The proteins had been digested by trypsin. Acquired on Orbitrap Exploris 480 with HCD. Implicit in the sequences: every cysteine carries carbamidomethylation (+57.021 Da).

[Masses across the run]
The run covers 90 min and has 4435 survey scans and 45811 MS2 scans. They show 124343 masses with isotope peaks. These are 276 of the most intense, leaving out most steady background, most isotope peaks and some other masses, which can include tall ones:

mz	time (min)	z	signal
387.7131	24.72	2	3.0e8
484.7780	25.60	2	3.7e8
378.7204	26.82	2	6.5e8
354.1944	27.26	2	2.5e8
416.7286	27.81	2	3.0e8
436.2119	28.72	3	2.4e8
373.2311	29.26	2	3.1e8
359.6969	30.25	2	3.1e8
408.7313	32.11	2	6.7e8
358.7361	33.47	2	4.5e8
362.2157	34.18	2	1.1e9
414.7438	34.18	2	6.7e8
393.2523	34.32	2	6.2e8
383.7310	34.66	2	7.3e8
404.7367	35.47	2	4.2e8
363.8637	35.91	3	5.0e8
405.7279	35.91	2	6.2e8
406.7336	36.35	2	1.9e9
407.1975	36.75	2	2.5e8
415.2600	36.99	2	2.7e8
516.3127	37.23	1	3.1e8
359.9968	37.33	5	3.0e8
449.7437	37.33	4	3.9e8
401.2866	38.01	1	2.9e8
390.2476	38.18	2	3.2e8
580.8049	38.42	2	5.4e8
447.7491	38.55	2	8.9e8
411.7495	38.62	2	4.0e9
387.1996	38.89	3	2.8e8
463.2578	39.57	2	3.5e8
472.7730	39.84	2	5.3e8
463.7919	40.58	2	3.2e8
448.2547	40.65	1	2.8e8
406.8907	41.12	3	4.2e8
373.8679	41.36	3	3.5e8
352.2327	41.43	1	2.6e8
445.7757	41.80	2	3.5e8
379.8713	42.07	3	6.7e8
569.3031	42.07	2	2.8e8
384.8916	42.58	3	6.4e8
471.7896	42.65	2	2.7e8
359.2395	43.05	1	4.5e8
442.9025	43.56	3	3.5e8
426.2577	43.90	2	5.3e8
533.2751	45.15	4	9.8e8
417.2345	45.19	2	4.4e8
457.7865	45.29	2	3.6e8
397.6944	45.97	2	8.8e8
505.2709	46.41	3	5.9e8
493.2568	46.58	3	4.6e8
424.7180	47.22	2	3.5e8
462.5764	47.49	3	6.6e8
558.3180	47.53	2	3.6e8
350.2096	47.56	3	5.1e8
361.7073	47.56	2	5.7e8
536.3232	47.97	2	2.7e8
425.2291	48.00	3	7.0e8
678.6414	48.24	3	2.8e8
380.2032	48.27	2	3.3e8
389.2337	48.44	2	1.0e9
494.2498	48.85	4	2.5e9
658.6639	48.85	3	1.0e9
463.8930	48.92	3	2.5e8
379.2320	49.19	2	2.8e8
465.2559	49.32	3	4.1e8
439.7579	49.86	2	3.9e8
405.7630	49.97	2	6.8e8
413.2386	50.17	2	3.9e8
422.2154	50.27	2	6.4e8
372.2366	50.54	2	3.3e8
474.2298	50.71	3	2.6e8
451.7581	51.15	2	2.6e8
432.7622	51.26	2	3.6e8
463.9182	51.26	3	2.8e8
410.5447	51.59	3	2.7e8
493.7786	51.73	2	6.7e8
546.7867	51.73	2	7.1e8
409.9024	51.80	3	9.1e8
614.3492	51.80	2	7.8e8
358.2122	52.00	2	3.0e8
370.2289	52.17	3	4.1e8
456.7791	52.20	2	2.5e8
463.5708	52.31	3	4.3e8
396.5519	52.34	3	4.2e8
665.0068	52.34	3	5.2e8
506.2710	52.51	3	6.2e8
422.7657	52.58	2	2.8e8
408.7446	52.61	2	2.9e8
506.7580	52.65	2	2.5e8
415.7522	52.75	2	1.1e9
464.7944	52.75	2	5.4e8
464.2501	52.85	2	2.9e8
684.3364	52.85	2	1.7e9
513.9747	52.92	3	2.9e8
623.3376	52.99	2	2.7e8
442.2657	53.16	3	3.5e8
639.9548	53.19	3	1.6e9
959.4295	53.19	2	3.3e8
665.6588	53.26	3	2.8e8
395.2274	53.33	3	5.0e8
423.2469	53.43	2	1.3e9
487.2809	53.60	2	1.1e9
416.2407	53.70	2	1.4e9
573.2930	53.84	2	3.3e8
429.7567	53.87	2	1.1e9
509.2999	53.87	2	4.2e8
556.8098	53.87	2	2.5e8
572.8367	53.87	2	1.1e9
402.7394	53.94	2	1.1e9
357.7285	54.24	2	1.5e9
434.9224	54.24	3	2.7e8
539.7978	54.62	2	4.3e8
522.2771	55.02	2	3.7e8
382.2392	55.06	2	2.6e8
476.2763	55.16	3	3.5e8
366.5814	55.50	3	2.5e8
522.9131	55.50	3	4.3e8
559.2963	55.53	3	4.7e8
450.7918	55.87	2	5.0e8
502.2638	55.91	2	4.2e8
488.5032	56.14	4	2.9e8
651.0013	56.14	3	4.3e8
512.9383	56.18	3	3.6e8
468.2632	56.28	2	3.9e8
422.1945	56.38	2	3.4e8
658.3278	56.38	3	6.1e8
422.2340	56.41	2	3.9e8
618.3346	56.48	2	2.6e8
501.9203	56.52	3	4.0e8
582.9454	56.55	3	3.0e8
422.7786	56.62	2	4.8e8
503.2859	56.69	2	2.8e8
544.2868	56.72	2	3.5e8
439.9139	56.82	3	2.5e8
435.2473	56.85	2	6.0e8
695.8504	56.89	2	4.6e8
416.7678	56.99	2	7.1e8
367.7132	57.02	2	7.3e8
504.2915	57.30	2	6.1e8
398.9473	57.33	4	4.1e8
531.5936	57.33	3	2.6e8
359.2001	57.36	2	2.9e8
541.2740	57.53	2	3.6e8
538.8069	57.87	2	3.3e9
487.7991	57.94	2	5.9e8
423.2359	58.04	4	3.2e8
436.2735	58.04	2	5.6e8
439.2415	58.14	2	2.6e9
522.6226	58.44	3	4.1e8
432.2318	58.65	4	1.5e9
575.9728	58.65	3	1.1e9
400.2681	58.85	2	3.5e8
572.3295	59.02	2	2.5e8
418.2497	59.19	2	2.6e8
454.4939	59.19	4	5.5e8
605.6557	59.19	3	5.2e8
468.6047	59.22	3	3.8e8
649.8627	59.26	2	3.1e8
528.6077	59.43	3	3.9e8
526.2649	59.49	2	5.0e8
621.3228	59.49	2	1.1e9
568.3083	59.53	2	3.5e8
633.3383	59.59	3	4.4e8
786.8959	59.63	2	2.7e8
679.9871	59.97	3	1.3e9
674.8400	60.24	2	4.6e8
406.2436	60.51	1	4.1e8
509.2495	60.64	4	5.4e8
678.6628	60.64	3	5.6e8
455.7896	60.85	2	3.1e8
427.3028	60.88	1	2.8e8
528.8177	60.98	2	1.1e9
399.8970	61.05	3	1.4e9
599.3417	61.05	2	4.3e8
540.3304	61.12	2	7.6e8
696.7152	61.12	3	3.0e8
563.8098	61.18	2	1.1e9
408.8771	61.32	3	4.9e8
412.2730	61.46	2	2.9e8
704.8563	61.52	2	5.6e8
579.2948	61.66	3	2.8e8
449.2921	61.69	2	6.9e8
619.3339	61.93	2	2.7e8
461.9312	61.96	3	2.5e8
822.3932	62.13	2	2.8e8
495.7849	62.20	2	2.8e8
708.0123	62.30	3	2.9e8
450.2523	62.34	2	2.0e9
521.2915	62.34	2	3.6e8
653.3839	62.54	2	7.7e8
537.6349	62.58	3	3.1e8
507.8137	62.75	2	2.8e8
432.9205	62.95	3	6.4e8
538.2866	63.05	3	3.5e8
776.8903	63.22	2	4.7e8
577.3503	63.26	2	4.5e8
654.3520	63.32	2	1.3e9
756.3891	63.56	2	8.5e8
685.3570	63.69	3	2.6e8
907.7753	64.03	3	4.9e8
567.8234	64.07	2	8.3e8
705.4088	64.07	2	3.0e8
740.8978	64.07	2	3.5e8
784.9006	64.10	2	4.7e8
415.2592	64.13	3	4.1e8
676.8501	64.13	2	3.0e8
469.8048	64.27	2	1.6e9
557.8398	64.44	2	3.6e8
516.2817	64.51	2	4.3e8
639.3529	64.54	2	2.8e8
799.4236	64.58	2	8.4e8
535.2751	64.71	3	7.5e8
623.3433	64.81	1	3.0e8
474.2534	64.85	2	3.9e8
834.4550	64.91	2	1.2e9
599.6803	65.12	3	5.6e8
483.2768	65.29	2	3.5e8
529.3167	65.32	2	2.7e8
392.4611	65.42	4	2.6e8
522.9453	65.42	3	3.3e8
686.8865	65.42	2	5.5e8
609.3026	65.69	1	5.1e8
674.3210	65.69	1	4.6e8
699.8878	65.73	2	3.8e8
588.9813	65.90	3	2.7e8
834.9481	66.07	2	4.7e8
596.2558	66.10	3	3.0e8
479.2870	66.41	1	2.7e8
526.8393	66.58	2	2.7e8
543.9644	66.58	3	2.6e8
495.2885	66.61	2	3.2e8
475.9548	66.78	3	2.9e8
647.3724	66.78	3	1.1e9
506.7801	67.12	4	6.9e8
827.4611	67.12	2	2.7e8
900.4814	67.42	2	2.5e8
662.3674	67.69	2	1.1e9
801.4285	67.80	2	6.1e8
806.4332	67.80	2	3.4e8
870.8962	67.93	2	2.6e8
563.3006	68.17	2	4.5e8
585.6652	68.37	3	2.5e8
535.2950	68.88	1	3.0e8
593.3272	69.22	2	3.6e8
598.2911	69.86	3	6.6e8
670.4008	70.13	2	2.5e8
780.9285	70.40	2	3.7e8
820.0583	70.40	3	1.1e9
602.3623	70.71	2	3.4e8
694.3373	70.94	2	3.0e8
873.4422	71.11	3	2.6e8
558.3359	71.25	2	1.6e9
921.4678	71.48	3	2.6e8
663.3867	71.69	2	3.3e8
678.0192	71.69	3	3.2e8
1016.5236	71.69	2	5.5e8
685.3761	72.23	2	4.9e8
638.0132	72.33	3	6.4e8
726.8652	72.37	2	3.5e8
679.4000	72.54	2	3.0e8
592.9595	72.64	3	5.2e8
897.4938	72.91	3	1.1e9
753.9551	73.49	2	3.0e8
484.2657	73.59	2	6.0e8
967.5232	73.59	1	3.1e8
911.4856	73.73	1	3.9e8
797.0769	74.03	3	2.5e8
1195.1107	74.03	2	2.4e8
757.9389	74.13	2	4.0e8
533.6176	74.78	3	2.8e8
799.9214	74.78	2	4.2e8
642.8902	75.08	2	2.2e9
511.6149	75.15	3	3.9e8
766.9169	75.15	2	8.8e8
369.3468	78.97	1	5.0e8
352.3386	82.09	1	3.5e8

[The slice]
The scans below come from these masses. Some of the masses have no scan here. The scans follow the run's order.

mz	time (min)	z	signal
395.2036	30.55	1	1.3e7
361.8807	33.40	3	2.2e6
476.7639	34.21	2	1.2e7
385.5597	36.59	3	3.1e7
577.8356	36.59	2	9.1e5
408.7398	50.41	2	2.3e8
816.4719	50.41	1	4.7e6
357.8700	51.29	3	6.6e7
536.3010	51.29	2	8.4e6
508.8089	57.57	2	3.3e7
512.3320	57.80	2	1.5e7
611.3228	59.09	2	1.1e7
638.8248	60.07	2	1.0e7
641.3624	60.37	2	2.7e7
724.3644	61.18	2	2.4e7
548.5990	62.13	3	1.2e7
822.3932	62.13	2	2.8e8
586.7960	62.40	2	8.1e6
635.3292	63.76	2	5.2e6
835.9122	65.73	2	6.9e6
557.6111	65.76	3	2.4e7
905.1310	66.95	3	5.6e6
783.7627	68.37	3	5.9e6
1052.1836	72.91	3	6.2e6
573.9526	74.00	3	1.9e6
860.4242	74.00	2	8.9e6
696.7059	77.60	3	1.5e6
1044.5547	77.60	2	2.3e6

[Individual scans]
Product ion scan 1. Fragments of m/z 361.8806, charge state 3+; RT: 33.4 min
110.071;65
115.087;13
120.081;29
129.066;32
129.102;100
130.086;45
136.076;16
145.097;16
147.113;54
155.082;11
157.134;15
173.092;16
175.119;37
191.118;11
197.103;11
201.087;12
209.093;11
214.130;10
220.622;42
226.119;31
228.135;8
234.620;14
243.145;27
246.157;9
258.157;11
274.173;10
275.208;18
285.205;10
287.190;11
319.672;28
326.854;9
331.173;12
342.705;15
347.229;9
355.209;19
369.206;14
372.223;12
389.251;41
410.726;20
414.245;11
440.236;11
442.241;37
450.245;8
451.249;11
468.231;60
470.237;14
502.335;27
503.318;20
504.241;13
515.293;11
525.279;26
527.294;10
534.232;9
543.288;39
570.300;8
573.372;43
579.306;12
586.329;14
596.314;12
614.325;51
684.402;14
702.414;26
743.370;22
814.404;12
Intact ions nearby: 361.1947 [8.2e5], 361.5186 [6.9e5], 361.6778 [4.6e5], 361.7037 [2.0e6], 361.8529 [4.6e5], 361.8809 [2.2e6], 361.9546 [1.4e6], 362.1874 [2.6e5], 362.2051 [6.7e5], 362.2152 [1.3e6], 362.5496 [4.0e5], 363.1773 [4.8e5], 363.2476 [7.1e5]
Explained peaks: 147.113 is y1 +K, 347.229 is y3 +TV, 503.318 is y5 +GV, 331.173 is b3 +RSS, 468.231 is b4 +H, 234.620 is b4²⁺, 319.672 is b6²⁺ +IG, 369.206 is b7²⁺ +V, 129.102 is y1-H2O, 130.086 is y1-NH3, 410.726 is b8-H2O²⁺, 440.236 is a4, 110.071 is Imm-H
Possible identities:
#1 RSSHIGVTVK	0.99
Probably mixed in: GAGRVETAEAINKK [z=4] - 129.066 is b2, 275.208 is y2, 389.251 is y3, 502.335 is y4, 570.300 is b6, 573.372 is y5, 702.414 is y6

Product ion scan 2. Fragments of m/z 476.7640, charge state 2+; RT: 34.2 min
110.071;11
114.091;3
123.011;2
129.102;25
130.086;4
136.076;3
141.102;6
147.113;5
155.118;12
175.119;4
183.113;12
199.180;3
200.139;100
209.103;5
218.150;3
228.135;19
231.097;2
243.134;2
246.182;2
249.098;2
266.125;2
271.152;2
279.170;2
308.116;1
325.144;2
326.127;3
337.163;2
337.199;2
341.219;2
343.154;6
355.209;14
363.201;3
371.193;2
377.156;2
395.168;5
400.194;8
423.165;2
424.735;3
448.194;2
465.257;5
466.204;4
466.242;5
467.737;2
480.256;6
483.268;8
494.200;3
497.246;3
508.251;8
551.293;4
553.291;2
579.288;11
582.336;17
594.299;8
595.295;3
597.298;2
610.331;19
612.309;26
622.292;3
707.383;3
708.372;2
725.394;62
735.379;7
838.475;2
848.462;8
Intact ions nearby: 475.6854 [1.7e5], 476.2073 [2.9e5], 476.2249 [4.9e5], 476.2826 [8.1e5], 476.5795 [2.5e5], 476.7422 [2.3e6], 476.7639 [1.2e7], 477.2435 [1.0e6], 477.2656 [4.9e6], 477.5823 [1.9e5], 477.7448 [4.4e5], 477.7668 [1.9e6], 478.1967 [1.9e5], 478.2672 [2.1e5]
Explained peaks: 147.113 is y1 +K, 218.150 is y2 +A, 355.209 is y3 +H, 483.268 is y4 +Q, 612.309 is y5 +E, 725.394 is y6 +I, 363.201 is y6²⁺, 838.475 is y7 +I, 228.135 is b2 +NI, 341.219 is b3 +I, 735.379 is b6 +EQH, 129.102 is y1-H2O, 130.086 is y1-NH3, 337.199 is y3-H2O, 465.257 is y4-H2O, 466.242 is y4-NH3, 594.299 is y5-H2O, 707.383 is y6-H2O, 708.372 is y6-NH3, 200.139 is a2, 209.103 is internal HA, 243.134 is internal IE, 266.125 is internal QH, 337.163 is internal QHA, 371.193 is internal IEQ, 377.156 is internal EQH-H2O, 395.168 is internal EQH, 466.204 is internal EQHA, 508.251 is internal IEQH, 110.071 is Imm-H
Possible identities:
#1 NIIEQHAK	0.99

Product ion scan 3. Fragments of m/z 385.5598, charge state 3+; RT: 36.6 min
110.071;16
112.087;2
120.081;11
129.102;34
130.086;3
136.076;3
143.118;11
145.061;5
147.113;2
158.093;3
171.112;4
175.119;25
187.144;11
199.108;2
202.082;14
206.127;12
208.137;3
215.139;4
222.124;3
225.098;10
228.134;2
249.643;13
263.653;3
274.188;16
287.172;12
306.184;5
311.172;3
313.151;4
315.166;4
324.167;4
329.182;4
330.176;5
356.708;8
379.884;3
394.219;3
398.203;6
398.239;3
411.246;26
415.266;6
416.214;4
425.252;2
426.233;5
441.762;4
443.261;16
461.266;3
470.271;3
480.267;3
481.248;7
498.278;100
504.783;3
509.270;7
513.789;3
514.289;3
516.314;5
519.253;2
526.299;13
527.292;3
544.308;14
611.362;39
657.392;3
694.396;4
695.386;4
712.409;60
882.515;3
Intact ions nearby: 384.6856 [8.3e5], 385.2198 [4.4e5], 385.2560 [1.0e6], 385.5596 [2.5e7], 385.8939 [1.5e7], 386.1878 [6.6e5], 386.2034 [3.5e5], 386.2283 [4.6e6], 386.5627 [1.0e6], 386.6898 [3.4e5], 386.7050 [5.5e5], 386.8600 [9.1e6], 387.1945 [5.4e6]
Explained peaks: 175.119 is y1 +R, 274.188 is y2 +V, 411.246 is y3 +H, 206.127 is y3²⁺, 498.278 is y4 +S, 249.643 is y4²⁺, 611.362 is y5 +I, 306.184 is y5²⁺, 712.409 is y6 +T, 356.708 is y6²⁺, 882.515 is y8 +GI, 441.762 is y8²⁺, 470.271 is y9²⁺ +G, 513.789 is y10²⁺ +S, 330.176 is b4, 443.261 is b5 +I, 544.308 is b6 +T, 657.392 is b7 +I, 158.093 is y1-NH3, 394.219 is y3-NH3, 480.267 is y4-H2O, 481.248 is y4-NH3, 694.396 is y6-H2O, 695.386 is y6-NH3, 461.266 is y9-H2O²⁺, 504.783 is y10-H2O²⁺, 199.108 is b2-NH3, 313.151 is b4-NH3, 425.252 is b5-H2O, 426.233 is b5-NH3, 526.299 is b6-H2O, 263.653 is b6-H2O²⁺, 415.266 is a5, 516.314 is a6, 379.884 is precursor-NH3³⁺, 143.118 is internal GI-CO, 145.061 is internal SG, 171.112 is internal GI, 187.144 is internal IT-CO, 202.082 is internal SGG, 215.139 is internal IT, 225.098 is internal SH, 228.134 is internal GGI, 315.166 is internal SGGI, 324.167 is internal SHV, 329.182 is internal GGIT, 110.071 is Imm-H, 112.087 is Imm-R-NH3, 514.289 is y10²⁺ iso1
Possible identities:
#1 KSGGITISHVR	0.99

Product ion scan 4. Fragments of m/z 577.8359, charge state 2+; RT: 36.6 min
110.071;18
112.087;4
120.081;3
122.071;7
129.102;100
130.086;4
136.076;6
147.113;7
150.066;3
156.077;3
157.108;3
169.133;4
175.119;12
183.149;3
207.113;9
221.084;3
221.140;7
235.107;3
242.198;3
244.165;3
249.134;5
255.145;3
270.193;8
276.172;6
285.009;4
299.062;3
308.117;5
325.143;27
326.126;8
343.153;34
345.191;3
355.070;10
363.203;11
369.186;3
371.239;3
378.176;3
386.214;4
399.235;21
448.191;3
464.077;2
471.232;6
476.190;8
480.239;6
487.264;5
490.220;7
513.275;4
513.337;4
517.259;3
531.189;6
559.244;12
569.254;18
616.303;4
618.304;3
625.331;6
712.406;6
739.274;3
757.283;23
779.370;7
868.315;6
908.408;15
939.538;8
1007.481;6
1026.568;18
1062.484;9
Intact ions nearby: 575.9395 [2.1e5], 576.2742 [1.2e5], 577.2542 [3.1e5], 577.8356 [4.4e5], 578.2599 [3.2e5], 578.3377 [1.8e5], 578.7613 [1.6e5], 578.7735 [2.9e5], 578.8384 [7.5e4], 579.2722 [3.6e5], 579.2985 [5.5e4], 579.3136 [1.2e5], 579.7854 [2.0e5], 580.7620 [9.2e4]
Explained peaks: 175.119 is y1 +R, 712.406 is y6, 939.538 is y9 +GGI, 1026.568 is y10 +S, 157.108 is y1-H2O, 255.145 is b3-H2O, 110.071 is Imm-H, 112.087 is Imm-R-NH3
Possible identities:
#1 KSGGITISHVR	0.85
#2 KSGGVTISHLR	0.05
More than one sequence is compatible with the scan.

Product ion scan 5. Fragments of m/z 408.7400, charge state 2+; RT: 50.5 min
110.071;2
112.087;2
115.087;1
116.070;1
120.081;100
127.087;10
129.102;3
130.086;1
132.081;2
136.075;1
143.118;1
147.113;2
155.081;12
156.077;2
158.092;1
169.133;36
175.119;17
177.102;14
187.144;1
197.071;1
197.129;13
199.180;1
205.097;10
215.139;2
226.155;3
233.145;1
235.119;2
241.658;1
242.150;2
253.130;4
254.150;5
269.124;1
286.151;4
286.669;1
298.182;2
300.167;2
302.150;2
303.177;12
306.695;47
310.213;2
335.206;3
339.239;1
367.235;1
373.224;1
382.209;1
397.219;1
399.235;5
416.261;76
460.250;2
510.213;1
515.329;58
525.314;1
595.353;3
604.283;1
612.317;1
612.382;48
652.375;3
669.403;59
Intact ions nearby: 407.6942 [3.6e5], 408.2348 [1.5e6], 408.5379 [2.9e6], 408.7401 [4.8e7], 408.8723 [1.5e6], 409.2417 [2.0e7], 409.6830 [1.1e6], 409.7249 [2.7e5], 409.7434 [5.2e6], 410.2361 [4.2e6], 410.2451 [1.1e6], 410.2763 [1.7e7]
Explained peaks: 175.119 is y1 +R, 303.177 is y2 +Q, 416.261 is y3 +L, 515.329 is y4 +V, 612.382 is y5 +P, 306.695 is y5²⁺, 669.403 is y6 +G, 335.206 is y6²⁺, 205.097 is b2 +FG, 302.150 is b3 +P, 158.092 is y1-NH3, 286.151 is y2-NH3, 399.235 is y3-NH3, 595.353 is y5-NH3, 298.182 is y5-NH3²⁺, 652.375 is y6-NH3, 177.102 is a2, 127.087 is internal GP-CO, 155.081 is internal GP, 169.133 is internal PV-CO, 197.129 is internal PV, 242.150 is internal LQ, 254.150 is internal GPV, 310.213 is internal PVL, 367.235 is internal GPVL, 112.087 is Imm-R-NH3, 120.081 is Imm-F
Possible identities:
#1 FGPVLQR	0.99

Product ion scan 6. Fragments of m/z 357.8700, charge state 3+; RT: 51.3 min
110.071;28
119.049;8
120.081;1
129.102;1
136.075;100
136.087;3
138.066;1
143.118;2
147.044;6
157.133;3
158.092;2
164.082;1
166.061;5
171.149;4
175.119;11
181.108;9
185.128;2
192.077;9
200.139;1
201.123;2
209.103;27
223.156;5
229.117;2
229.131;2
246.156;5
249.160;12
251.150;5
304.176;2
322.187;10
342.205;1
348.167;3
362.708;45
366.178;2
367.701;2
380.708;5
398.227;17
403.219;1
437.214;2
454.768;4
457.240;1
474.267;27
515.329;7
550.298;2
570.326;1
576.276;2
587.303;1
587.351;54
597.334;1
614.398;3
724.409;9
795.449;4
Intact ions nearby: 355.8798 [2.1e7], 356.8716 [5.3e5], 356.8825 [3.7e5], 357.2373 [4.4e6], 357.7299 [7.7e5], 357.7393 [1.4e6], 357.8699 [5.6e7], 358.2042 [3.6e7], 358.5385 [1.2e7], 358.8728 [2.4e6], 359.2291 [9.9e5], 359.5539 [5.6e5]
Explained peaks: 175.119 is y1 +R, 246.156 is y2 +A, 474.267 is y4 +DL, 587.351 is y5 +L, 724.409 is y6 +H, 362.708 is y6²⁺, 795.449 is y7 +A, 398.227 is y7²⁺, 454.768 is y8²⁺ +I, 158.092 is y1-NH3, 229.131 is y2-NH3, 457.240 is y4-NH3, 570.326 is y5-NH3, 249.160 is a2, 157.133 is internal IA-CO, 181.108 is internal AH-CO, 185.128 is internal IA, 201.123 is internal LD-CO, 209.103 is internal AH, 223.156 is internal HL-CO, 229.117 is internal LD, 251.150 is internal HL, 322.187 is internal IAH, 342.205 is internal LDL, 366.178 is internal HLD, 437.214 is internal AHLD, 110.071 is Imm-H, 136.075 is Imm-Y
Possible identities:
#1 YIAHLDLAR	0.99

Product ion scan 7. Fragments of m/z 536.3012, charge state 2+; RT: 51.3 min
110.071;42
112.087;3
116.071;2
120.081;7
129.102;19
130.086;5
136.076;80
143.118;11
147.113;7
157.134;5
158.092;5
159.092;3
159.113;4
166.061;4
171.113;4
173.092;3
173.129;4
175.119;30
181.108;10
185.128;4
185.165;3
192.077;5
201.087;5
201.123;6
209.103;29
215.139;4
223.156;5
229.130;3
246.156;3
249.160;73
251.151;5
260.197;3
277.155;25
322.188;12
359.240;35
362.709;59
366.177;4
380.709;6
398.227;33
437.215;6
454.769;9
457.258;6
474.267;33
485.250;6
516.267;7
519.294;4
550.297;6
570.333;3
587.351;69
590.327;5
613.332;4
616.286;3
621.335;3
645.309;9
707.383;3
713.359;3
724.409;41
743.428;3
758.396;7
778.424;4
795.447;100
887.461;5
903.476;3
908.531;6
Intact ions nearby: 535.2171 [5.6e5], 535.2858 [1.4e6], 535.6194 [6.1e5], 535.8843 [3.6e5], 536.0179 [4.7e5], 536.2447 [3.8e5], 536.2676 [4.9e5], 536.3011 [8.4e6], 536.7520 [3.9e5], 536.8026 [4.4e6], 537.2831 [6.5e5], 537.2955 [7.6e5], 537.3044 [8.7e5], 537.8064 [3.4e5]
The same neutral mass as scan 6, at another charge and at about the same time. The peaks in common include that scan's y2, y4, y5, y6, y6²⁺, y7, y7²⁺ and y8²⁺.
Explained peaks: 175.119 is y1 +R, 246.156 is y2 +A, 359.240 is y3 +L, 474.267 is y4 +D, 587.351 is y5 +L, 724.409 is y6 +H, 362.709 is y6²⁺, 795.447 is y7 +A, 398.227 is y7²⁺, 908.531 is y8 +I, 454.769 is y8²⁺, 277.155 is b2 +YI, 485.250 is b4 +AH, 713.359 is b6 +LD, 158.092 is y1-NH3, 229.130 is y2-NH3, 707.383 is y6-NH3, 778.424 is y7-NH3, 249.160 is a2, 457.258 is a4, 157.134 is internal IA-CO, 181.108 is internal AH-CO, 185.128 is internal IA, 209.103 is internal AH, 223.156 is internal HL-CO, 251.151 is internal HL, 322.188 is internal IAH, 366.177 is internal HLD, 437.215 is internal AHLD, 110.071 is Imm-H, 112.087 is Imm-R-NH3, 136.076 is Imm-Y
Possible identities:
#1 YIAHLDLAR	0.99

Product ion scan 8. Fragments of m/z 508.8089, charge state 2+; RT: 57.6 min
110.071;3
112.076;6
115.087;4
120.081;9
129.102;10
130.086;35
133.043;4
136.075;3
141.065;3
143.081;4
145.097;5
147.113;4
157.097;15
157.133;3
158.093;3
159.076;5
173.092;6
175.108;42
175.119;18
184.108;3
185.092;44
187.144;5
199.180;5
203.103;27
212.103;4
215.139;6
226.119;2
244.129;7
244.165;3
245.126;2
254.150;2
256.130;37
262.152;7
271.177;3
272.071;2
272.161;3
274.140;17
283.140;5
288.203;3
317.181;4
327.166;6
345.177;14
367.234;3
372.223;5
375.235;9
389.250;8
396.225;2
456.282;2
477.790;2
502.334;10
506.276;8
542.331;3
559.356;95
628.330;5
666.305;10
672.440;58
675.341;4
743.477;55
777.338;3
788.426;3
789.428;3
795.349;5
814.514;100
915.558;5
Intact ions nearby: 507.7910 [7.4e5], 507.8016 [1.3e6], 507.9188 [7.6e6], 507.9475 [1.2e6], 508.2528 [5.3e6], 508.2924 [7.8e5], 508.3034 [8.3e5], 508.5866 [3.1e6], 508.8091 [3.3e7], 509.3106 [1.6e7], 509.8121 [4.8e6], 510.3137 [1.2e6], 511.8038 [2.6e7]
Explained peaks: 175.119 is y1 +R, 288.203 is y2 +L, 389.250 is y3 +T, 502.334 is y4 +L, 559.356 is y5 +G, 672.440 is y6 +L, 743.477 is y7 +A, 814.514 is y8 +A, 915.558 is y9 +T, 203.103 is b2 +TT, 274.140 is b3 +A, 345.177 is b4 +A, 158.093 is y1-NH3, 271.177 is y2-NH3, 372.223 is y3-NH3, 542.331 is y5-NH3, 185.092 is b2-H2O, 256.130 is b3-H2O, 327.166 is b4-H2O, 175.108 is a2, 317.181 is a4, 115.087 is internal AA-CO, 143.081 is internal AA, 145.097 is internal TA-CO, 173.092 is internal TA, 187.144 is internal LT-CO, 215.139 is internal LT, 226.119 is internal TAA-H2O, 244.129 is internal TAA, 254.150 is internal GLT-H2O, 272.161 is internal GLT
Possible identities:
#1 TTAALGLTLR	0.99

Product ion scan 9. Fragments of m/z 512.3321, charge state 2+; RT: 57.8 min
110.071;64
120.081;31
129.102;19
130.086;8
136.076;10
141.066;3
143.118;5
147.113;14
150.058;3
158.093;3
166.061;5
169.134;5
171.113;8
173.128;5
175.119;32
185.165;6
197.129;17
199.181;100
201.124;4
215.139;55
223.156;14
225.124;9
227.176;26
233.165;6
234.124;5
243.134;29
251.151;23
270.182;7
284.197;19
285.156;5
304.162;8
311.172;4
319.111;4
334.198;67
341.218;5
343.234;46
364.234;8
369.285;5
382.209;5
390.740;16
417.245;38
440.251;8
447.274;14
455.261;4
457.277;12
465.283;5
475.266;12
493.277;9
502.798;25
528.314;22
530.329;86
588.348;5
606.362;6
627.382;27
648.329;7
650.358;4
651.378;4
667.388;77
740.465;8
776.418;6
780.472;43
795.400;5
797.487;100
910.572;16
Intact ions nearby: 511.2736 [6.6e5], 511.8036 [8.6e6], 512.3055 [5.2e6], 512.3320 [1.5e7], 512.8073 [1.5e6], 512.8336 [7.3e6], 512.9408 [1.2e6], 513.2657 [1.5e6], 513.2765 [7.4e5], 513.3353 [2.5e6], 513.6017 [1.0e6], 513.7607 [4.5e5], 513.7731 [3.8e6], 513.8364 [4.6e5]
Explained peaks: 147.113 is y1 +K, 343.234 is y3 +PV, 457.277 is y4 +N, 528.314 is y5 +A, 627.382 is y6 +V, 740.465 is y7 +L, 797.487 is y8 +G, 910.572 is y9 +I, 227.176 is b2 +II, 284.197 is b3 +G, 129.102 is y1-H2O, 130.086 is y1-NH3, 440.251 is y4-NH3, 447.274 is y9-NH3²⁺, 199.181 is a2, 270.182 is internal GLV, 285.156 is internal VAN, 311.172 is internal NPV, 341.218 is internal GLVA, 382.209 is internal VANP
Possible identities:
#1 IIGLVANPVK	0.99
Probably mixed in: ELLHLLER [z=2] - 175.119 is y1, 243.134 is b2, 304.162 is y2, 417.245 is y3, 493.277 is b4, 530.329 is y4, 606.362 is b5, 667.388 is y5, 780.472 is y6

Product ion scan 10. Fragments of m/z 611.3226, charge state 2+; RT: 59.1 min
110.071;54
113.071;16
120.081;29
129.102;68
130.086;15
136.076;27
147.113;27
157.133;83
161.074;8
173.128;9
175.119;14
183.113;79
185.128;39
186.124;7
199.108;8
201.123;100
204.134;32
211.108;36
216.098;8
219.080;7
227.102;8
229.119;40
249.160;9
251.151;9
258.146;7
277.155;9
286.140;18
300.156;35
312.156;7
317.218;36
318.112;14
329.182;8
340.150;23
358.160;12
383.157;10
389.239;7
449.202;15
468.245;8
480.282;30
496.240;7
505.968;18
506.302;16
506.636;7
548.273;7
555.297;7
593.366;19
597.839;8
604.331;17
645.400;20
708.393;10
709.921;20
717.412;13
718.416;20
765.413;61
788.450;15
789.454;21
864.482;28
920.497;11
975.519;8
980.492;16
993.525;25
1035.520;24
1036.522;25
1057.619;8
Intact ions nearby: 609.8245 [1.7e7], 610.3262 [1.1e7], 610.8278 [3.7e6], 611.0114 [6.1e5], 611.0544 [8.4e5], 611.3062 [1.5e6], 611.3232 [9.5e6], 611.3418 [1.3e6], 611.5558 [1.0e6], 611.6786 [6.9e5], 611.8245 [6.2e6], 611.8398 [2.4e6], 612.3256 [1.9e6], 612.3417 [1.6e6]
Explained peaks: 147.113 is y1 +K, 204.134 is y2 +G, 317.218 is y3 +L, 480.282 is y4 +Y, 593.366 is y5 +I, 708.393 is y6 +D, 765.413 is y7 +G, 864.482 is y8 +V, 993.525 is y9 +E, 229.119 is b2 +EV, 358.160 is b3 +E, 129.102 is y1-H2O, 130.086 is y1-NH3, 186.124 is y2-H2O, 975.519 is y9-H2O, 211.108 is b2-H2O, 340.150 is b3-H2O, 496.240 is b5-H2O, 201.123 is a2, 286.140 is internal EVG, 449.202 is internal GDIY, 136.076 is Imm-Y
Possible identities:
#1 EVEVGDIYLGK	0.99
Probably mixed in: ALDMALSQIEK [z=2] - 185.128 is b2, 300.156 is b3, 389.239 is y3, 604.331 is y5, 717.412 is y6, 788.450 is y7

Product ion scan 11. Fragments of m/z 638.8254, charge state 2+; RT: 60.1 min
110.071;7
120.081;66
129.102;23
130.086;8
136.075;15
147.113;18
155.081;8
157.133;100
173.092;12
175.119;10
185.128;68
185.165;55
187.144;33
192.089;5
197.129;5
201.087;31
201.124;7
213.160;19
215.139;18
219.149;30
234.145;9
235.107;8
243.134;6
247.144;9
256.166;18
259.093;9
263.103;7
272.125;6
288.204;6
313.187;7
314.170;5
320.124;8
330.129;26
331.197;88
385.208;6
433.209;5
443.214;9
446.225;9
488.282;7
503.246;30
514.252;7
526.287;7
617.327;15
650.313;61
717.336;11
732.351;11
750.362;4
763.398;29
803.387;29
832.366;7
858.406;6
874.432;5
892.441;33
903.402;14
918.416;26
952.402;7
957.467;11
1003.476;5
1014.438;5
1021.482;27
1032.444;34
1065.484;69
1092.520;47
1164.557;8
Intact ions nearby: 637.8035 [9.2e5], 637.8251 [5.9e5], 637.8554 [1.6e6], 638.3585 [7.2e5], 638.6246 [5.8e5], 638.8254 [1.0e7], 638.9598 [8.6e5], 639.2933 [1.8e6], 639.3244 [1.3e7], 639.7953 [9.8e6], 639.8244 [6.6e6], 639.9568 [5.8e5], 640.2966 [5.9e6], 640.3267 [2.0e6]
Explained peaks: 147.113 is y1 +K, 234.145 is y2 +S, 331.197 is y3 +P, 446.225 is y4 +D, 503.246 is y5 +G, 650.313 is y6 +F, 763.398 is y7 +I, 892.441 is y8 +E, 1021.482 is y9 +E, 1092.520 is y10 +A, 185.128 is b2 +AL, 256.166 is b3 +A, 385.208 is b4 +E, 514.252 is b5 +E, 129.102 is y1-H2O, 130.086 is y1-NH3, 313.187 is y3-H2O, 314.170 is y3-NH3, 874.432 is y8-H2O, 1003.476 is y9-H2O, 157.133 is a2, 173.092 is internal AE-CO, 201.087 is internal AE, 215.139 is internal EI-CO, 243.134 is internal EI, 259.093 is internal EE, 320.124 is internal FGD, 330.129 is internal AEE, 433.209 is internal IFGD, 443.214 is internal LAEE, 120.081 is Imm-F
Possible identities:
#1 ALAEEIFGDPSK	0.99
Probably mixed in: FVEADFTYMR [z=2] - 175.119 is y1, 247.144 is b2, 717.336 is y5, 832.366 is y6, 903.402 is y7, 1032.444 is y8

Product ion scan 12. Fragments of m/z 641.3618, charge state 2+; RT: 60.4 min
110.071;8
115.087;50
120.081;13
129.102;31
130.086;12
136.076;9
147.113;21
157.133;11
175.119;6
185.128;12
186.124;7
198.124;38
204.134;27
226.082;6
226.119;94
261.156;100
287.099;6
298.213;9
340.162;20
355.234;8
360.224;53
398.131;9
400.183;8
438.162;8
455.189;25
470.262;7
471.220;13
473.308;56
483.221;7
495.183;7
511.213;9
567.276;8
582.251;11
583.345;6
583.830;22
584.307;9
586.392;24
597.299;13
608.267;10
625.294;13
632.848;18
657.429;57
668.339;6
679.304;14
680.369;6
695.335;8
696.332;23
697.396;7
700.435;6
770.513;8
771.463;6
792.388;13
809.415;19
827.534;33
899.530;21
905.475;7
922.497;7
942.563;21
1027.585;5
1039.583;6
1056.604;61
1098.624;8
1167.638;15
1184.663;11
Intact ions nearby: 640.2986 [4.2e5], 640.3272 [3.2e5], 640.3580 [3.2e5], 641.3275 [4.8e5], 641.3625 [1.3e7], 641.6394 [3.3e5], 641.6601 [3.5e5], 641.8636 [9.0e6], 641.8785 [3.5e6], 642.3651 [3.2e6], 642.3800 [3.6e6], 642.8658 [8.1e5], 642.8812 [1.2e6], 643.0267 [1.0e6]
Explained peaks: 147.113 is y1 +K, 204.134 is y2 +G, 261.156 is y3 +G, 360.224 is y4 +V, 473.308 is y5 +L, 586.392 is y6 +I, 657.429 is y7 +A, 770.513 is y8 +I, 827.534 is y9 +G, 942.563 is y10 +D, 1056.604 is y11 +N, 1184.663 is y12 +Q, 226.119 is b2 +PQ, 340.162 is b3 +N, 455.189 is b4 +D, 625.294 is b6 +GI, 696.332 is b7 +A, 809.415 is b8 +I, 922.497 is b9 +L, 129.102 is y1-H2O, 130.086 is y1-NH3, 186.124 is y2-H2O, 1039.583 is y11-NH3, 1167.638 is y12-NH3, 583.830 is y12-H2O²⁺, 438.162 is b4-NH3, 495.183 is b5-NH3, 608.267 is b6-NH3, 679.304 is b7-NH3, 792.388 is b8-NH3, 905.475 is b9-NH3, 198.124 is a2, 597.299 is a6, 668.339 is a7, 632.848 is precursor-NH3²⁺, 157.133 is internal IA-CO, 185.128 is internal IA, 287.099 is internal NDG, 298.213 is internal IAI, 355.234 is internal GIAI, 400.183 is internal NDGI
Possible identities:
#1 PQNDGIAILVGGK	0.99

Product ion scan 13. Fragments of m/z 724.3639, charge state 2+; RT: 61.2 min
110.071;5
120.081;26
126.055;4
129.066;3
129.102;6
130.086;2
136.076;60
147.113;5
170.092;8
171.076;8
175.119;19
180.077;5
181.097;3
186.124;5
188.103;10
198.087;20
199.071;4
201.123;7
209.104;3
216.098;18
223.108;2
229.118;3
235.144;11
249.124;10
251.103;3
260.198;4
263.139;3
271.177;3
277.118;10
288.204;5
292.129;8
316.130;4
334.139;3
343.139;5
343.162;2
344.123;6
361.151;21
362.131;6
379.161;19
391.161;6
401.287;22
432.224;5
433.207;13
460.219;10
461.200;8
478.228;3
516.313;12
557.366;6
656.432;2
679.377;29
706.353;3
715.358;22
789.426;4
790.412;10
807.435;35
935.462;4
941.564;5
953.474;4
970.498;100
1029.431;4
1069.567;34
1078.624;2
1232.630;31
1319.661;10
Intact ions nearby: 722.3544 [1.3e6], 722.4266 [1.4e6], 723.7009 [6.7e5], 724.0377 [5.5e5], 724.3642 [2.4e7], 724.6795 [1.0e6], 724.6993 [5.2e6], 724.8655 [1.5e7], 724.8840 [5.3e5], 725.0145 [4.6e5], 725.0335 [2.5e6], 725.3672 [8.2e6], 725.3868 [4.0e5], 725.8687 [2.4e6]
Explained peaks: 175.119 is y1 +R, 288.204 is y2 +L, 401.287 is y3 +L, 516.313 is y4 +D, 679.377 is y5 +Y, 807.435 is y6 +Q, 970.498 is y7 +Y, 1069.567 is y8 +V, 1232.630 is y9 +Y, 1319.661 is y10 +S, 216.098 is b2 +QS, 379.161 is b3 +Y, 478.228 is b4 +V, 271.177 is y2-NH3, 789.426 is y6-H2O, 790.412 is y6-NH3, 953.474 is y7-NH3, 198.087 is b2-H2O, 199.071 is b2-NH3, 361.151 is b3-H2O, 362.131 is b3-NH3, 460.219 is b4-H2O, 461.200 is b4-NH3, 1029.431 is b8-H2O, 188.103 is a2, 715.358 is precursor-H2O²⁺, 201.123 is internal DL-CO, 223.108 is internal SY-CO, 229.118 is internal DL, 235.144 is internal YV-CO, 251.103 is internal SY, 263.139 is internal YV, 292.129 is internal YQ, 136.076 is Imm-Y
Possible identities:
#1 QSYVYQYDLLR	0.99

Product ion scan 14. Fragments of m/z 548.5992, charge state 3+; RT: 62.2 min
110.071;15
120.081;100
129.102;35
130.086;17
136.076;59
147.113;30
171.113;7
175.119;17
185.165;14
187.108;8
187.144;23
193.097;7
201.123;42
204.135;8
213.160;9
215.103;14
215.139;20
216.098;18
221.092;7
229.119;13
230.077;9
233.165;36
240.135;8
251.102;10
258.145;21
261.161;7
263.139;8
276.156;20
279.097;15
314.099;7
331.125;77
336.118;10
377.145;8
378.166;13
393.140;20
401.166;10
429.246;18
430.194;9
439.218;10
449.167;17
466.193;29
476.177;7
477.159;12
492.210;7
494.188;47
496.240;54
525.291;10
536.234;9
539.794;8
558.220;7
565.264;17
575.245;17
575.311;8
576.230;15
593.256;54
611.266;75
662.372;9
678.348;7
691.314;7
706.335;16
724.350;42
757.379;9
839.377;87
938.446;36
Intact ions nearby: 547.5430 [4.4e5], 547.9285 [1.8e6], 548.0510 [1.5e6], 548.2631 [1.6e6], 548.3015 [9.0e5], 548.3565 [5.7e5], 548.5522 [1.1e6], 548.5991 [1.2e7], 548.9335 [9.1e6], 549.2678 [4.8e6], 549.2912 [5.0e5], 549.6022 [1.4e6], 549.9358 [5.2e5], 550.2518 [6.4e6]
Explained peaks: 147.113 is y1 +K, 276.156 is y2 +E, 439.218 is y3 +Y, 496.240 is y4 +G, 611.266 is y5 +D, 724.350 is y6 +I, 839.377 is y7 +D, 938.446 is y8 +V, 216.098 is b2 +TN, 331.125 is b3 +D, 494.188 is b4 +Y, 593.256 is b5 +V, 706.335 is b6 +I, 129.102 is y1-H2O, 130.086 is y1-NH3, 258.145 is y2-H2O, 314.099 is b3-NH3, 476.177 is b4-H2O, 477.159 is b4-NH3, 575.245 is b5-H2O, 576.230 is b5-NH3, 466.193 is a4, 565.264 is a5, 678.348 is a6, 185.165 is internal VI-CO, 187.108 is internal VD-CO, 193.097 is internal GY-CO, 201.123 is internal DI-CO, 213.160 is internal VI, 215.103 is internal VD, 221.092 is internal GY, 229.119 is internal DI, 230.077 is internal ND, 251.102 is internal DY-CO, 263.139 is internal YV, 279.097 is internal DY, 336.118 is internal DGY, 378.166 is internal DYV, 393.140 is internal NDY, 401.166 is internal DIDG, 492.210 is internal NDYV, 136.076 is Imm-Y
Possible identities:
#1 TNDYVIVDIDGYEK	0.99

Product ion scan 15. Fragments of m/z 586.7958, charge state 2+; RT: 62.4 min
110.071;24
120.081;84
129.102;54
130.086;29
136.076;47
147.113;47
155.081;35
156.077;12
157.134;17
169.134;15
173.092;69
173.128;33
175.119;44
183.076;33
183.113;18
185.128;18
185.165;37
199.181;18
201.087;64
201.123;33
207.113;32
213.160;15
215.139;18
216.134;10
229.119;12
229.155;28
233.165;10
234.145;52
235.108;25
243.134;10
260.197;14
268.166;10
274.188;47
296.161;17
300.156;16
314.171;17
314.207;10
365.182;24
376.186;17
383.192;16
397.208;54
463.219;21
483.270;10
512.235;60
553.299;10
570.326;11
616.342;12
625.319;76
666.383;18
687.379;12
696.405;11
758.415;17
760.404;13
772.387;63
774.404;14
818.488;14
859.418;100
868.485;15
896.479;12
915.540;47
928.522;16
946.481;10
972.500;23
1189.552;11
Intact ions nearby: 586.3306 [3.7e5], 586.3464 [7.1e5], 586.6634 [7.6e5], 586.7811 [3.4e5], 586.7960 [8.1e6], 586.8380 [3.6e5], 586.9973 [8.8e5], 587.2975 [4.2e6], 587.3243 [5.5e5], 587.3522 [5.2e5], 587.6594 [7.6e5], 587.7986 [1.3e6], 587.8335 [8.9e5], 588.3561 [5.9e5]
Explained peaks: 147.113 is y1 +K, 234.145 is y2 +S, 397.208 is y3 +Y, 512.235 is y4 +D, 625.319 is y5 +L, 772.387 is y6 +F, 859.418 is y7 +S, 972.500 is y8 +L, 201.087 is b2 +EA, 314.171 is b3 +L, 129.102 is y1-H2O, 130.086 is y1-NH3, 216.134 is y2-H2O, 183.076 is b2-H2O, 296.161 is b3-H2O, 383.192 is b4-H2O, 173.092 is a2, 157.134 is internal AL-CO, 173.128 is internal LS-CO, 183.113 is internal LS-H2O, 185.128 is internal AL, 201.123 is internal LS, 207.113 is internal SF-CO, 229.119 is internal LD, 235.108 is internal SF, 376.186 is internal FLD, 463.219 is internal SFLD, 120.081 is Imm-F, 136.076 is Imm-Y
Possible identities:
#1 EALSFLDYSK	0.99

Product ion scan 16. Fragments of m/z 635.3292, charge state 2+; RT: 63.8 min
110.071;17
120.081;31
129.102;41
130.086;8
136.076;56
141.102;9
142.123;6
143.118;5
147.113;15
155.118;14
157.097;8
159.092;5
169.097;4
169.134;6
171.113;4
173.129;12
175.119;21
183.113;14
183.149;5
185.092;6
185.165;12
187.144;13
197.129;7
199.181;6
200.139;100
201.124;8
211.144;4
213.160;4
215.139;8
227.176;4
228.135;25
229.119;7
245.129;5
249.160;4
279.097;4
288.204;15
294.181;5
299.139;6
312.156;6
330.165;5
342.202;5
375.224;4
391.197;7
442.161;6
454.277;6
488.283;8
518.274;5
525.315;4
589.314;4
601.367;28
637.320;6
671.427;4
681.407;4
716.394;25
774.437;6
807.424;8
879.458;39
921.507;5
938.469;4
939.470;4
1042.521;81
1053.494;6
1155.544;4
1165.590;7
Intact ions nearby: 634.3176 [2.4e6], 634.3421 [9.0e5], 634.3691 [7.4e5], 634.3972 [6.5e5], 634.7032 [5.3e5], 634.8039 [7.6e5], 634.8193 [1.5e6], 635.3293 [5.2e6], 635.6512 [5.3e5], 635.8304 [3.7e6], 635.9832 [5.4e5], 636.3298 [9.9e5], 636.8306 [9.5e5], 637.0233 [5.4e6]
Explained peaks: 175.119 is y1 +R, 288.204 is y2 +L, 488.283 is y4 +AE, 601.367 is y5 +I, 716.394 is y6 +D, 879.458 is y7 +Y, 1042.521 is y8 +Y, 228.135 is b2 +NI, 391.197 is b3 +Y, 200.139 is a2, 201.124 is internal DI-CO, 229.119 is internal DI, 279.097 is internal YD, 442.161 is internal YYD, 136.076 is Imm-Y
Possible identities:
#1 NIYYDIAELR	0.99

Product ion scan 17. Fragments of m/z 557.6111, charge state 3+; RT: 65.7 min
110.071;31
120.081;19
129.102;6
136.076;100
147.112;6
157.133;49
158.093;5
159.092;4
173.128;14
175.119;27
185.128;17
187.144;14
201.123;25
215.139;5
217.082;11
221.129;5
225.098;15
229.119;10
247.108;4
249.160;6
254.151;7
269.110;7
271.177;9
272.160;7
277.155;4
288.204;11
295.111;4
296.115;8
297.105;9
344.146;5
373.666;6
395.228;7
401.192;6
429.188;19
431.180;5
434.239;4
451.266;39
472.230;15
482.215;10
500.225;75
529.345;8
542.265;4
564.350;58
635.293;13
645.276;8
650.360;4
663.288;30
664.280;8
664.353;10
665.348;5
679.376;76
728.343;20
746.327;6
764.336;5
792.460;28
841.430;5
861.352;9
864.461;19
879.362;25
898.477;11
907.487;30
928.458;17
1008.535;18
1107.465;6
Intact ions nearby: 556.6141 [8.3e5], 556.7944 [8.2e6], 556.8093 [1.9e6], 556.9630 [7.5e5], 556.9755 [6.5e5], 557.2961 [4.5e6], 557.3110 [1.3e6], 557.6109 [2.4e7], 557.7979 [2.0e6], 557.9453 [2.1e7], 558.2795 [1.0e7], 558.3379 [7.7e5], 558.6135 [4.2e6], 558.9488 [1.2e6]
Explained peaks: 175.119 is y1 +R, 288.204 is y2 +L, 451.266 is y3 +Y, 564.350 is y4 +L, 679.376 is y5 +D, 792.460 is y6 +L, 907.487 is y7 +D, 1008.535 is y8 +T, 225.098 is b2 +HS, 429.188 is b4 +GF, 500.225 is b5 +A, 663.288 is b6 +Y, 764.336 is b7 +T, 879.362 is b8 +D, 1107.465 is b10 +LD, 158.093 is y1-NH3, 271.177 is y2-NH3, 434.239 is y3-NH3, 482.215 is b5-H2O, 645.276 is b6-H2O, 746.327 is b7-H2O, 373.666 is b7-H2O²⁺, 861.352 is b8-H2O, 431.180 is b8-H2O²⁺, 401.192 is a4, 472.230 is a5, 635.293 is a6, 201.123 is internal DL-CO, 217.082 is internal TD, 229.119 is internal DL, 249.160 is internal LY-CO, 277.155 is internal LY, 344.146 is internal DLD, 110.071 is Imm-H, 120.081 is Imm-F, 136.076 is Imm-Y
Possible identities:
#1 HSGFAYTDLDLYLR	0.99

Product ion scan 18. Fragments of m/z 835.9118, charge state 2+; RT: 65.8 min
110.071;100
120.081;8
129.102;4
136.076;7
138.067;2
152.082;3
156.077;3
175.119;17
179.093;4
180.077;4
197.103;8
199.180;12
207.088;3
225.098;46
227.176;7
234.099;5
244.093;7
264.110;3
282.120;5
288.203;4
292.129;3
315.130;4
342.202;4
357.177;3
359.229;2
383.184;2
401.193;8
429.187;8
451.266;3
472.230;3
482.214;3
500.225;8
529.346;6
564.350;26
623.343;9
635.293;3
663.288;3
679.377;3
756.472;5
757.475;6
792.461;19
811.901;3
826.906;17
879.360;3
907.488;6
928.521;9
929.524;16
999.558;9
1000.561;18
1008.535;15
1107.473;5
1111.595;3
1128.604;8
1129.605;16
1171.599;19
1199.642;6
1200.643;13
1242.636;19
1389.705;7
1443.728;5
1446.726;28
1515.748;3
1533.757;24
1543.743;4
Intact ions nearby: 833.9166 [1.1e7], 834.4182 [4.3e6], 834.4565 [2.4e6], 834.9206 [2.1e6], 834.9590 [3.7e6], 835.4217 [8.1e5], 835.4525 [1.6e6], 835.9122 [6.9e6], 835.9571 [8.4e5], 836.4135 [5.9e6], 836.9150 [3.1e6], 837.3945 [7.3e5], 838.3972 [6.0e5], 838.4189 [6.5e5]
The same neutral mass as scan 17, at another charge and at about the same time. Shared peaks include that scan's y1, y2, y3, y4, y5, y6, y7 and y8.
Explained peaks: 175.119 is y1 +R, 288.203 is y2 +L, 451.266 is y3 +Y, 564.350 is y4 +L, 679.377 is y5 +D, 792.461 is y6 +L, 907.488 is y7 +D, 1008.535 is y8 +T, 1171.599 is y9 +Y, 1242.636 is y10 +A, 1389.705 is y11 +F, 1446.726 is y12 +G, 1533.757 is y13 +S, 225.098 is b2 +HS, 282.120 is b3 +G, 429.187 is b4 +F, 500.225 is b5 +A, 663.288 is b6 +Y, 879.360 is b8 +TD, 1107.473 is b10 +LD, 1515.748 is y13-H2O, 207.088 is b2-H2O, 264.110 is b3-H2O, 482.214 is b5-H2O, 197.103 is a2, 401.193 is a4, 472.230 is a5, 635.293 is a6, 826.906 is precursor-H2O²⁺, 292.129 is internal SGF, 110.071 is Imm-H, 120.081 is Imm-F, 136.076 is Imm-Y
Possible identities:
#1 HSGFAYTDLDLYLR	0.99
Probably mixed in: LLDQAQAGDNIGALLR [z=2] - 227.176 is b2, 342.202 is b3, 529.346 is y5, 756.472 is y7, 928.521 is y9, 999.558 is y10

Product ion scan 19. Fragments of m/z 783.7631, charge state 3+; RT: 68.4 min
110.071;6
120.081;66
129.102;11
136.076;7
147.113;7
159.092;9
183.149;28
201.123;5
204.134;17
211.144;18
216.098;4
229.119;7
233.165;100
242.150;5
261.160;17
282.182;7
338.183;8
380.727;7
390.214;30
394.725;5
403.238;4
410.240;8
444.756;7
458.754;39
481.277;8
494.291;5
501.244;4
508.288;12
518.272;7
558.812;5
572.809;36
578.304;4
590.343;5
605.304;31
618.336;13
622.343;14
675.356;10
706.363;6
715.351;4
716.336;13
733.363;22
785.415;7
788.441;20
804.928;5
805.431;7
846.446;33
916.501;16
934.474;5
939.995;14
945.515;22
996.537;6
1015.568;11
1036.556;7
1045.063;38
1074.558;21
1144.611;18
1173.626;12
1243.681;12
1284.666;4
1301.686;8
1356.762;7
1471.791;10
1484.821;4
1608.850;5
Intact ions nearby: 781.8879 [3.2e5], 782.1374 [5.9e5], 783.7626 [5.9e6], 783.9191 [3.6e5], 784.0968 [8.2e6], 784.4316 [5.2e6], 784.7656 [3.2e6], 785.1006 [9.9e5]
Explained peaks: 147.113 is y1 +K, 204.134 is y2 +G, 390.214 is y3 +W, 518.272 is y4 +Q, 605.304 is y5 +S, 733.363 is y6 +Q, 846.446 is y7 +L, 945.515 is y8 +V, 1074.558 is y9 +E, 1173.626 is y10 +V, 1301.686 is y11 +Q, 1471.791 is y13 +GI, 1608.850 is y14 +H, 804.928 is y14²⁺, 939.995 is y17²⁺ +AQA, 996.537 is y18²⁺ +L, 1045.063 is y19²⁺ +P, 261.160 is b2 +FI, 916.501 is b17²⁺, 129.102 is y1-H2O, 501.244 is y4-NH3, 715.351 is y6-H2O, 716.336 is y6-NH3, 1284.666 is y11-NH3, 1036.556 is y19-NH3²⁺, 233.165 is a2, 183.149 is internal IP-CO, 201.123 is internal VE-CO, 211.144 is internal IP, 216.098 is internal QS, 229.119 is internal VE, 242.150 is internal IQ, 282.182 is internal PLA, 410.240 is internal PLAQ, 481.277 is internal PLAQA, 618.336 is internal PLAQAH, 110.071 is Imm-H, 120.081 is Imm-F, 159.092 is Imm-W, 805.431 is y14²⁺ iso1
Possible identities:
#1 FIPLAQAHGIQVEVLQSQWGK	0.99

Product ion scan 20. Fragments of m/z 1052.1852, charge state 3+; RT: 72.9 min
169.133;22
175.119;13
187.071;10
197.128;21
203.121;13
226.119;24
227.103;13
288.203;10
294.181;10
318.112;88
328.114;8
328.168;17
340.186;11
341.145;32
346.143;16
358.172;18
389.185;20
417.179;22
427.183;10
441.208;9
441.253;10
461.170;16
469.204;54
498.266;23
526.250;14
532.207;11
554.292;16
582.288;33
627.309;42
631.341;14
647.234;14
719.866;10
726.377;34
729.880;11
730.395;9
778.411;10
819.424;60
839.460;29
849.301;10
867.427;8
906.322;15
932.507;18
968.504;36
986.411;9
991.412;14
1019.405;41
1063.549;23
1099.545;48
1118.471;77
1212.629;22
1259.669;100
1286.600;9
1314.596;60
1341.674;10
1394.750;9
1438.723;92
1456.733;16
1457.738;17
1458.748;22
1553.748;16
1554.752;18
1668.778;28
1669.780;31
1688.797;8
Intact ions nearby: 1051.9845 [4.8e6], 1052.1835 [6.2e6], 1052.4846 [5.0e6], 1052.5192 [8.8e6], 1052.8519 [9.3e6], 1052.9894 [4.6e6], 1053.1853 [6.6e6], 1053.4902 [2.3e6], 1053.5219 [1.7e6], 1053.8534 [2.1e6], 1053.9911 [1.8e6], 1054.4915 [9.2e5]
Explained peaks: 294.181 is y2 +FK, 197.128 is y3²⁺ +V, 819.424 is y7, 932.507 is y8 +L, 1063.549 is y9 +M, 1259.669 is y11 +PV, 849.301 is b6, 906.322 is b7 +G, 1019.405 is b8 +I, 1118.471 is b9 +V, 1314.596 is b11 +PV, 991.412 is a8, 1286.600 is a11, 328.114 is internal PDD, 328.168 is internal PVM, 341.145 is internal PQD, 427.183 is internal PDDV, 441.253 is internal LPVM, 469.204 is internal PQDQ, 526.250 is internal PDDVV, 582.288 is internal PQDQL
Possible identities:
#1 IYCDHCGIVPVPQDQLPVMLPDDVVFK	0.90

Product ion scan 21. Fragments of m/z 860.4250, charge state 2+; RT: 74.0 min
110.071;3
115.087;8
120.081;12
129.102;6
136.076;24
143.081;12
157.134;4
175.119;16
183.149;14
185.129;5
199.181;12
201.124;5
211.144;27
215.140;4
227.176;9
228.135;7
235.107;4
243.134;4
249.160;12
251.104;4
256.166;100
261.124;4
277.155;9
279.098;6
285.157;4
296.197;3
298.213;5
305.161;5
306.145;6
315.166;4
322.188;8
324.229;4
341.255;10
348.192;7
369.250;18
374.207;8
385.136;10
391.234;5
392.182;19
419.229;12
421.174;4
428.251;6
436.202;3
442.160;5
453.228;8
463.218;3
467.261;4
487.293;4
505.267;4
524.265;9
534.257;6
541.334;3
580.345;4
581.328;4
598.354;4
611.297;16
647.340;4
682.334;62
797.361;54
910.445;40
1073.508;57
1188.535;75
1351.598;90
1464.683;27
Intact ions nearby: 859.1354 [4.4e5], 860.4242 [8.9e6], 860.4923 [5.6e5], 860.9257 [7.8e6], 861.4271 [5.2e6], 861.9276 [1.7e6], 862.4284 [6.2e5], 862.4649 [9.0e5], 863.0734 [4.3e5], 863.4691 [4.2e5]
Explained peaks: 175.119 is y1 +R, 322.188 is y2 +F, 453.228 is y3 +M, 524.265 is y4 +A, 611.297 is y5 +S, 682.334 is y6 +A, 797.361 is y7 +D, 910.445 is y8 +L, 1073.508 is y9 +Y, 1188.535 is y10 +D, 1351.598 is y11 +Y, 1464.683 is y12 +L, 143.081 is b2 +AA, 256.166 is b3 +I, 369.250 is b4 +L, 647.340 is b6 +YD, 305.161 is y2-NH3, 436.202 is y3-NH3, 115.087 is a2, 341.255 is a4, 157.134 is internal AI-CO, 185.129 is internal AI, 199.181 is internal IL-CO, 227.176 is internal IL, 249.160 is internal LY-CO, 251.104 is internal YD-CO, 277.155 is internal LY, 279.098 is internal YD, 298.213 is internal AIL, 392.182 is internal LYD, 442.160 is internal YDY, 463.218 is internal YLDA, 505.267 is internal ILYD, 120.081 is Imm-F, 136.076 is Imm-Y
Possible identities:
#1 AAILYDYLDASAMFR	0.99

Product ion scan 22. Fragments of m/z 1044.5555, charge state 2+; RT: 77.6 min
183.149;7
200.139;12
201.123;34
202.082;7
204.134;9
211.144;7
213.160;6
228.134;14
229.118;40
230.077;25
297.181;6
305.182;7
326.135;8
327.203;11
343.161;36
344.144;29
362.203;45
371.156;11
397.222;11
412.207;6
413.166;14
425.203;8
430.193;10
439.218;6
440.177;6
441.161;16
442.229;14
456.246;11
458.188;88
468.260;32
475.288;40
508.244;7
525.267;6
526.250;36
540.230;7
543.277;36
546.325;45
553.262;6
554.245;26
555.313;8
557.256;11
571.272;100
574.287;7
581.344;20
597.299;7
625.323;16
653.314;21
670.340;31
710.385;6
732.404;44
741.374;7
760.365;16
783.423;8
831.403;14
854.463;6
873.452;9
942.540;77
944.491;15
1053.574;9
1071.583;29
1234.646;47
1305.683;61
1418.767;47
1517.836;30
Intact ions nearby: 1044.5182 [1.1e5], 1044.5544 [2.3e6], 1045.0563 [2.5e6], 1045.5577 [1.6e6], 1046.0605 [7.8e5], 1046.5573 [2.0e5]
Explained peaks: 204.134 is y2 +GK, 305.182 is y3 +T, 362.203 is y4 +G, 475.288 is y5 +I, 546.325 is y6 +A, 732.404 is y7 +W, 942.540 is y9 +PI, 1071.583 is y10 +E, 1234.646 is y11 +Y, 1305.683 is y12 +A, 1418.767 is y13 +I, 1517.836 is y14 +V, 229.118 is b2 +DL, 344.144 is b3 +D, 458.188 is b4 +N, 571.272 is b5 +I, 670.340 is b6 +V, 783.423 is b7 +I, 854.463 is b8 +A, 1053.574 is y10-H2O, 326.135 is b3-H2O, 440.177 is b4-H2O, 441.161 is b4-NH3, 553.262 is b5-H2O, 554.245 is b5-NH3, 653.314 is b6-NH3, 201.123 is a2, 430.193 is a4, 543.277 is a5, 183.149 is internal PI-CO, 200.139 is internal NI-CO, 202.082 is internal DN-CO, 211.144 is internal PI, 213.160 is internal IV, 228.134 is internal NI, 230.077 is internal DN, 327.203 is internal NIV, 343.161 is internal LDN, 397.222 is internal PIW, 442.229 is internal DNIV, 456.246 is internal LDNI, 468.260 is internal PIWA, 581.344 is internal PIWAI
Possible identities:
#1 DLDNIVIAYEPIWAIGTGK	0.99

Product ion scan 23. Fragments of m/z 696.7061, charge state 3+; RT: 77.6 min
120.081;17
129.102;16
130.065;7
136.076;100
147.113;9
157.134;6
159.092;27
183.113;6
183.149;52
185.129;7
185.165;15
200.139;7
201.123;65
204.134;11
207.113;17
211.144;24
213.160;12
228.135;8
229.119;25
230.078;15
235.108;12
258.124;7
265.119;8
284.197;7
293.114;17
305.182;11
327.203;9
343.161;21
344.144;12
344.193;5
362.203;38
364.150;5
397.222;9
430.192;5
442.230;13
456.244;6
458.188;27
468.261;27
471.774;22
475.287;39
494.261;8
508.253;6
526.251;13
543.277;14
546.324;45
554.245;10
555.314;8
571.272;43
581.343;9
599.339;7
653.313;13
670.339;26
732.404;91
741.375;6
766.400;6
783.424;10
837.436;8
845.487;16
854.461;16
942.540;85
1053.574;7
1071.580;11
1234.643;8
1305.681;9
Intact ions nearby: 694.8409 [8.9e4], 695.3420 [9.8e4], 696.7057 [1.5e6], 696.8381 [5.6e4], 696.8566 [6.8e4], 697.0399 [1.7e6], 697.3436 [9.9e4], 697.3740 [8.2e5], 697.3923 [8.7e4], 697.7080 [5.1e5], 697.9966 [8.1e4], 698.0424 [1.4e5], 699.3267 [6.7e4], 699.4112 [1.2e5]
The same neutral mass as scan 22, at another charge and at about the same time. The peaks in common include scan 22's y4, y5, y6, y7, y9, y10, y11 and y12.
Explained peaks: 147.113 is y1 +K, 204.134 is y2 +G, 305.182 is y3 +T, 362.203 is y4 +G, 475.287 is y5 +I, 546.324 is y6 +A, 732.404 is y7 +W, 845.487 is y8 +I, 942.540 is y9 +P, 471.774 is y9²⁺, 1071.580 is y10 +E, 1234.643 is y11 +Y, 1305.681 is y12 +A, 229.119 is b2 +DL, 344.144 is b3 +D, 458.188 is b4 +N, 571.272 is b5 +I, 670.339 is b6 +V, 783.424 is b7 +I, 854.461 is b8 +A, 129.102 is y1-H2O, 344.193 is y4-H2O, 1053.574 is y10-H2O, 554.245 is b5-NH3, 653.313 is b6-NH3, 766.400 is b7-NH3, 837.436 is b8-NH3, 201.123 is a2, 430.192 is a4, 543.277 is a5, 157.134 is internal IA-CO, 183.149 is internal PI-CO, 185.129 is internal IA, 185.165 is internal IV-CO, 200.139 is internal NI-CO, 207.113 is internal AY-CO, 211.144 is internal PI, 213.160 is internal IV, 228.135 is internal NI, 230.078 is internal DN, 235.108 is internal AY, 258.124 is internal WA, 265.119 is internal YE-CO, 284.197 is internal VIA, 293.114 is internal YE, 327.203 is internal NIV, 343.161 is internal LDN, 364.150 is internal AYE, 397.222 is internal PIW, 442.230 is internal DNIV, 456.244 is internal LDNI, 468.261 is internal PIWA, 581.343 is internal PIWAI, 136.076 is Imm-Y, 159.092 is Imm-W
Possible identities:
#1 DLDNIVIAYEPIWAIGTGK	0.99

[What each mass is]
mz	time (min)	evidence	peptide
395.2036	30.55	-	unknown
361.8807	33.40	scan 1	RSSHIGVTVK
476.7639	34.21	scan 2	NIIEQHAK
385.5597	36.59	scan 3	KSGGITISHVR
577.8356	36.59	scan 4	KSGGITISHVR
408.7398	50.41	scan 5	FGPVLQR
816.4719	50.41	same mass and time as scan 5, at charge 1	FGPVLQR
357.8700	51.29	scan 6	YIAHLDLAR
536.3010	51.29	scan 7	YIAHLDLAR
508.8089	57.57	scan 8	TTAALGLTLR
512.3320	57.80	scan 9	IIGLVANPVK
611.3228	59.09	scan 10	EVEVGDIYLGK
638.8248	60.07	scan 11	ALAEEIFGDPSK
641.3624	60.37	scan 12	PQNDGIAILVGGK
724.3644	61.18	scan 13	QSYVYQYDLLR
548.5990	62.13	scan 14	TNDYVIVDIDGYEK
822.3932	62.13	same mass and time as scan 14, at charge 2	TNDYVIVDIDGYEK
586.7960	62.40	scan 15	EALSFLDYSK
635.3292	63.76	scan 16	NIYYDIAELR
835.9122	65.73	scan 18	HSGFAYTDLDLYLR
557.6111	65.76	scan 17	HSGFAYTDLDLYLR
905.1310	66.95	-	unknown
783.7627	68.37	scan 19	FIPLAQAHGIQVEVLQSQWGK
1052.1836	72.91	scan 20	IYCDHCGIVPVPQDQLPVMLPDDVVFK
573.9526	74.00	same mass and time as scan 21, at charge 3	AAILYDYLDASAMFR
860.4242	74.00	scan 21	AAILYDYLDASAMFR
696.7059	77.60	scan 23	DLDNIVIAYEPIWAIGTGK
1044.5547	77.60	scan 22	DLDNIVIAYEPIWAIGTGK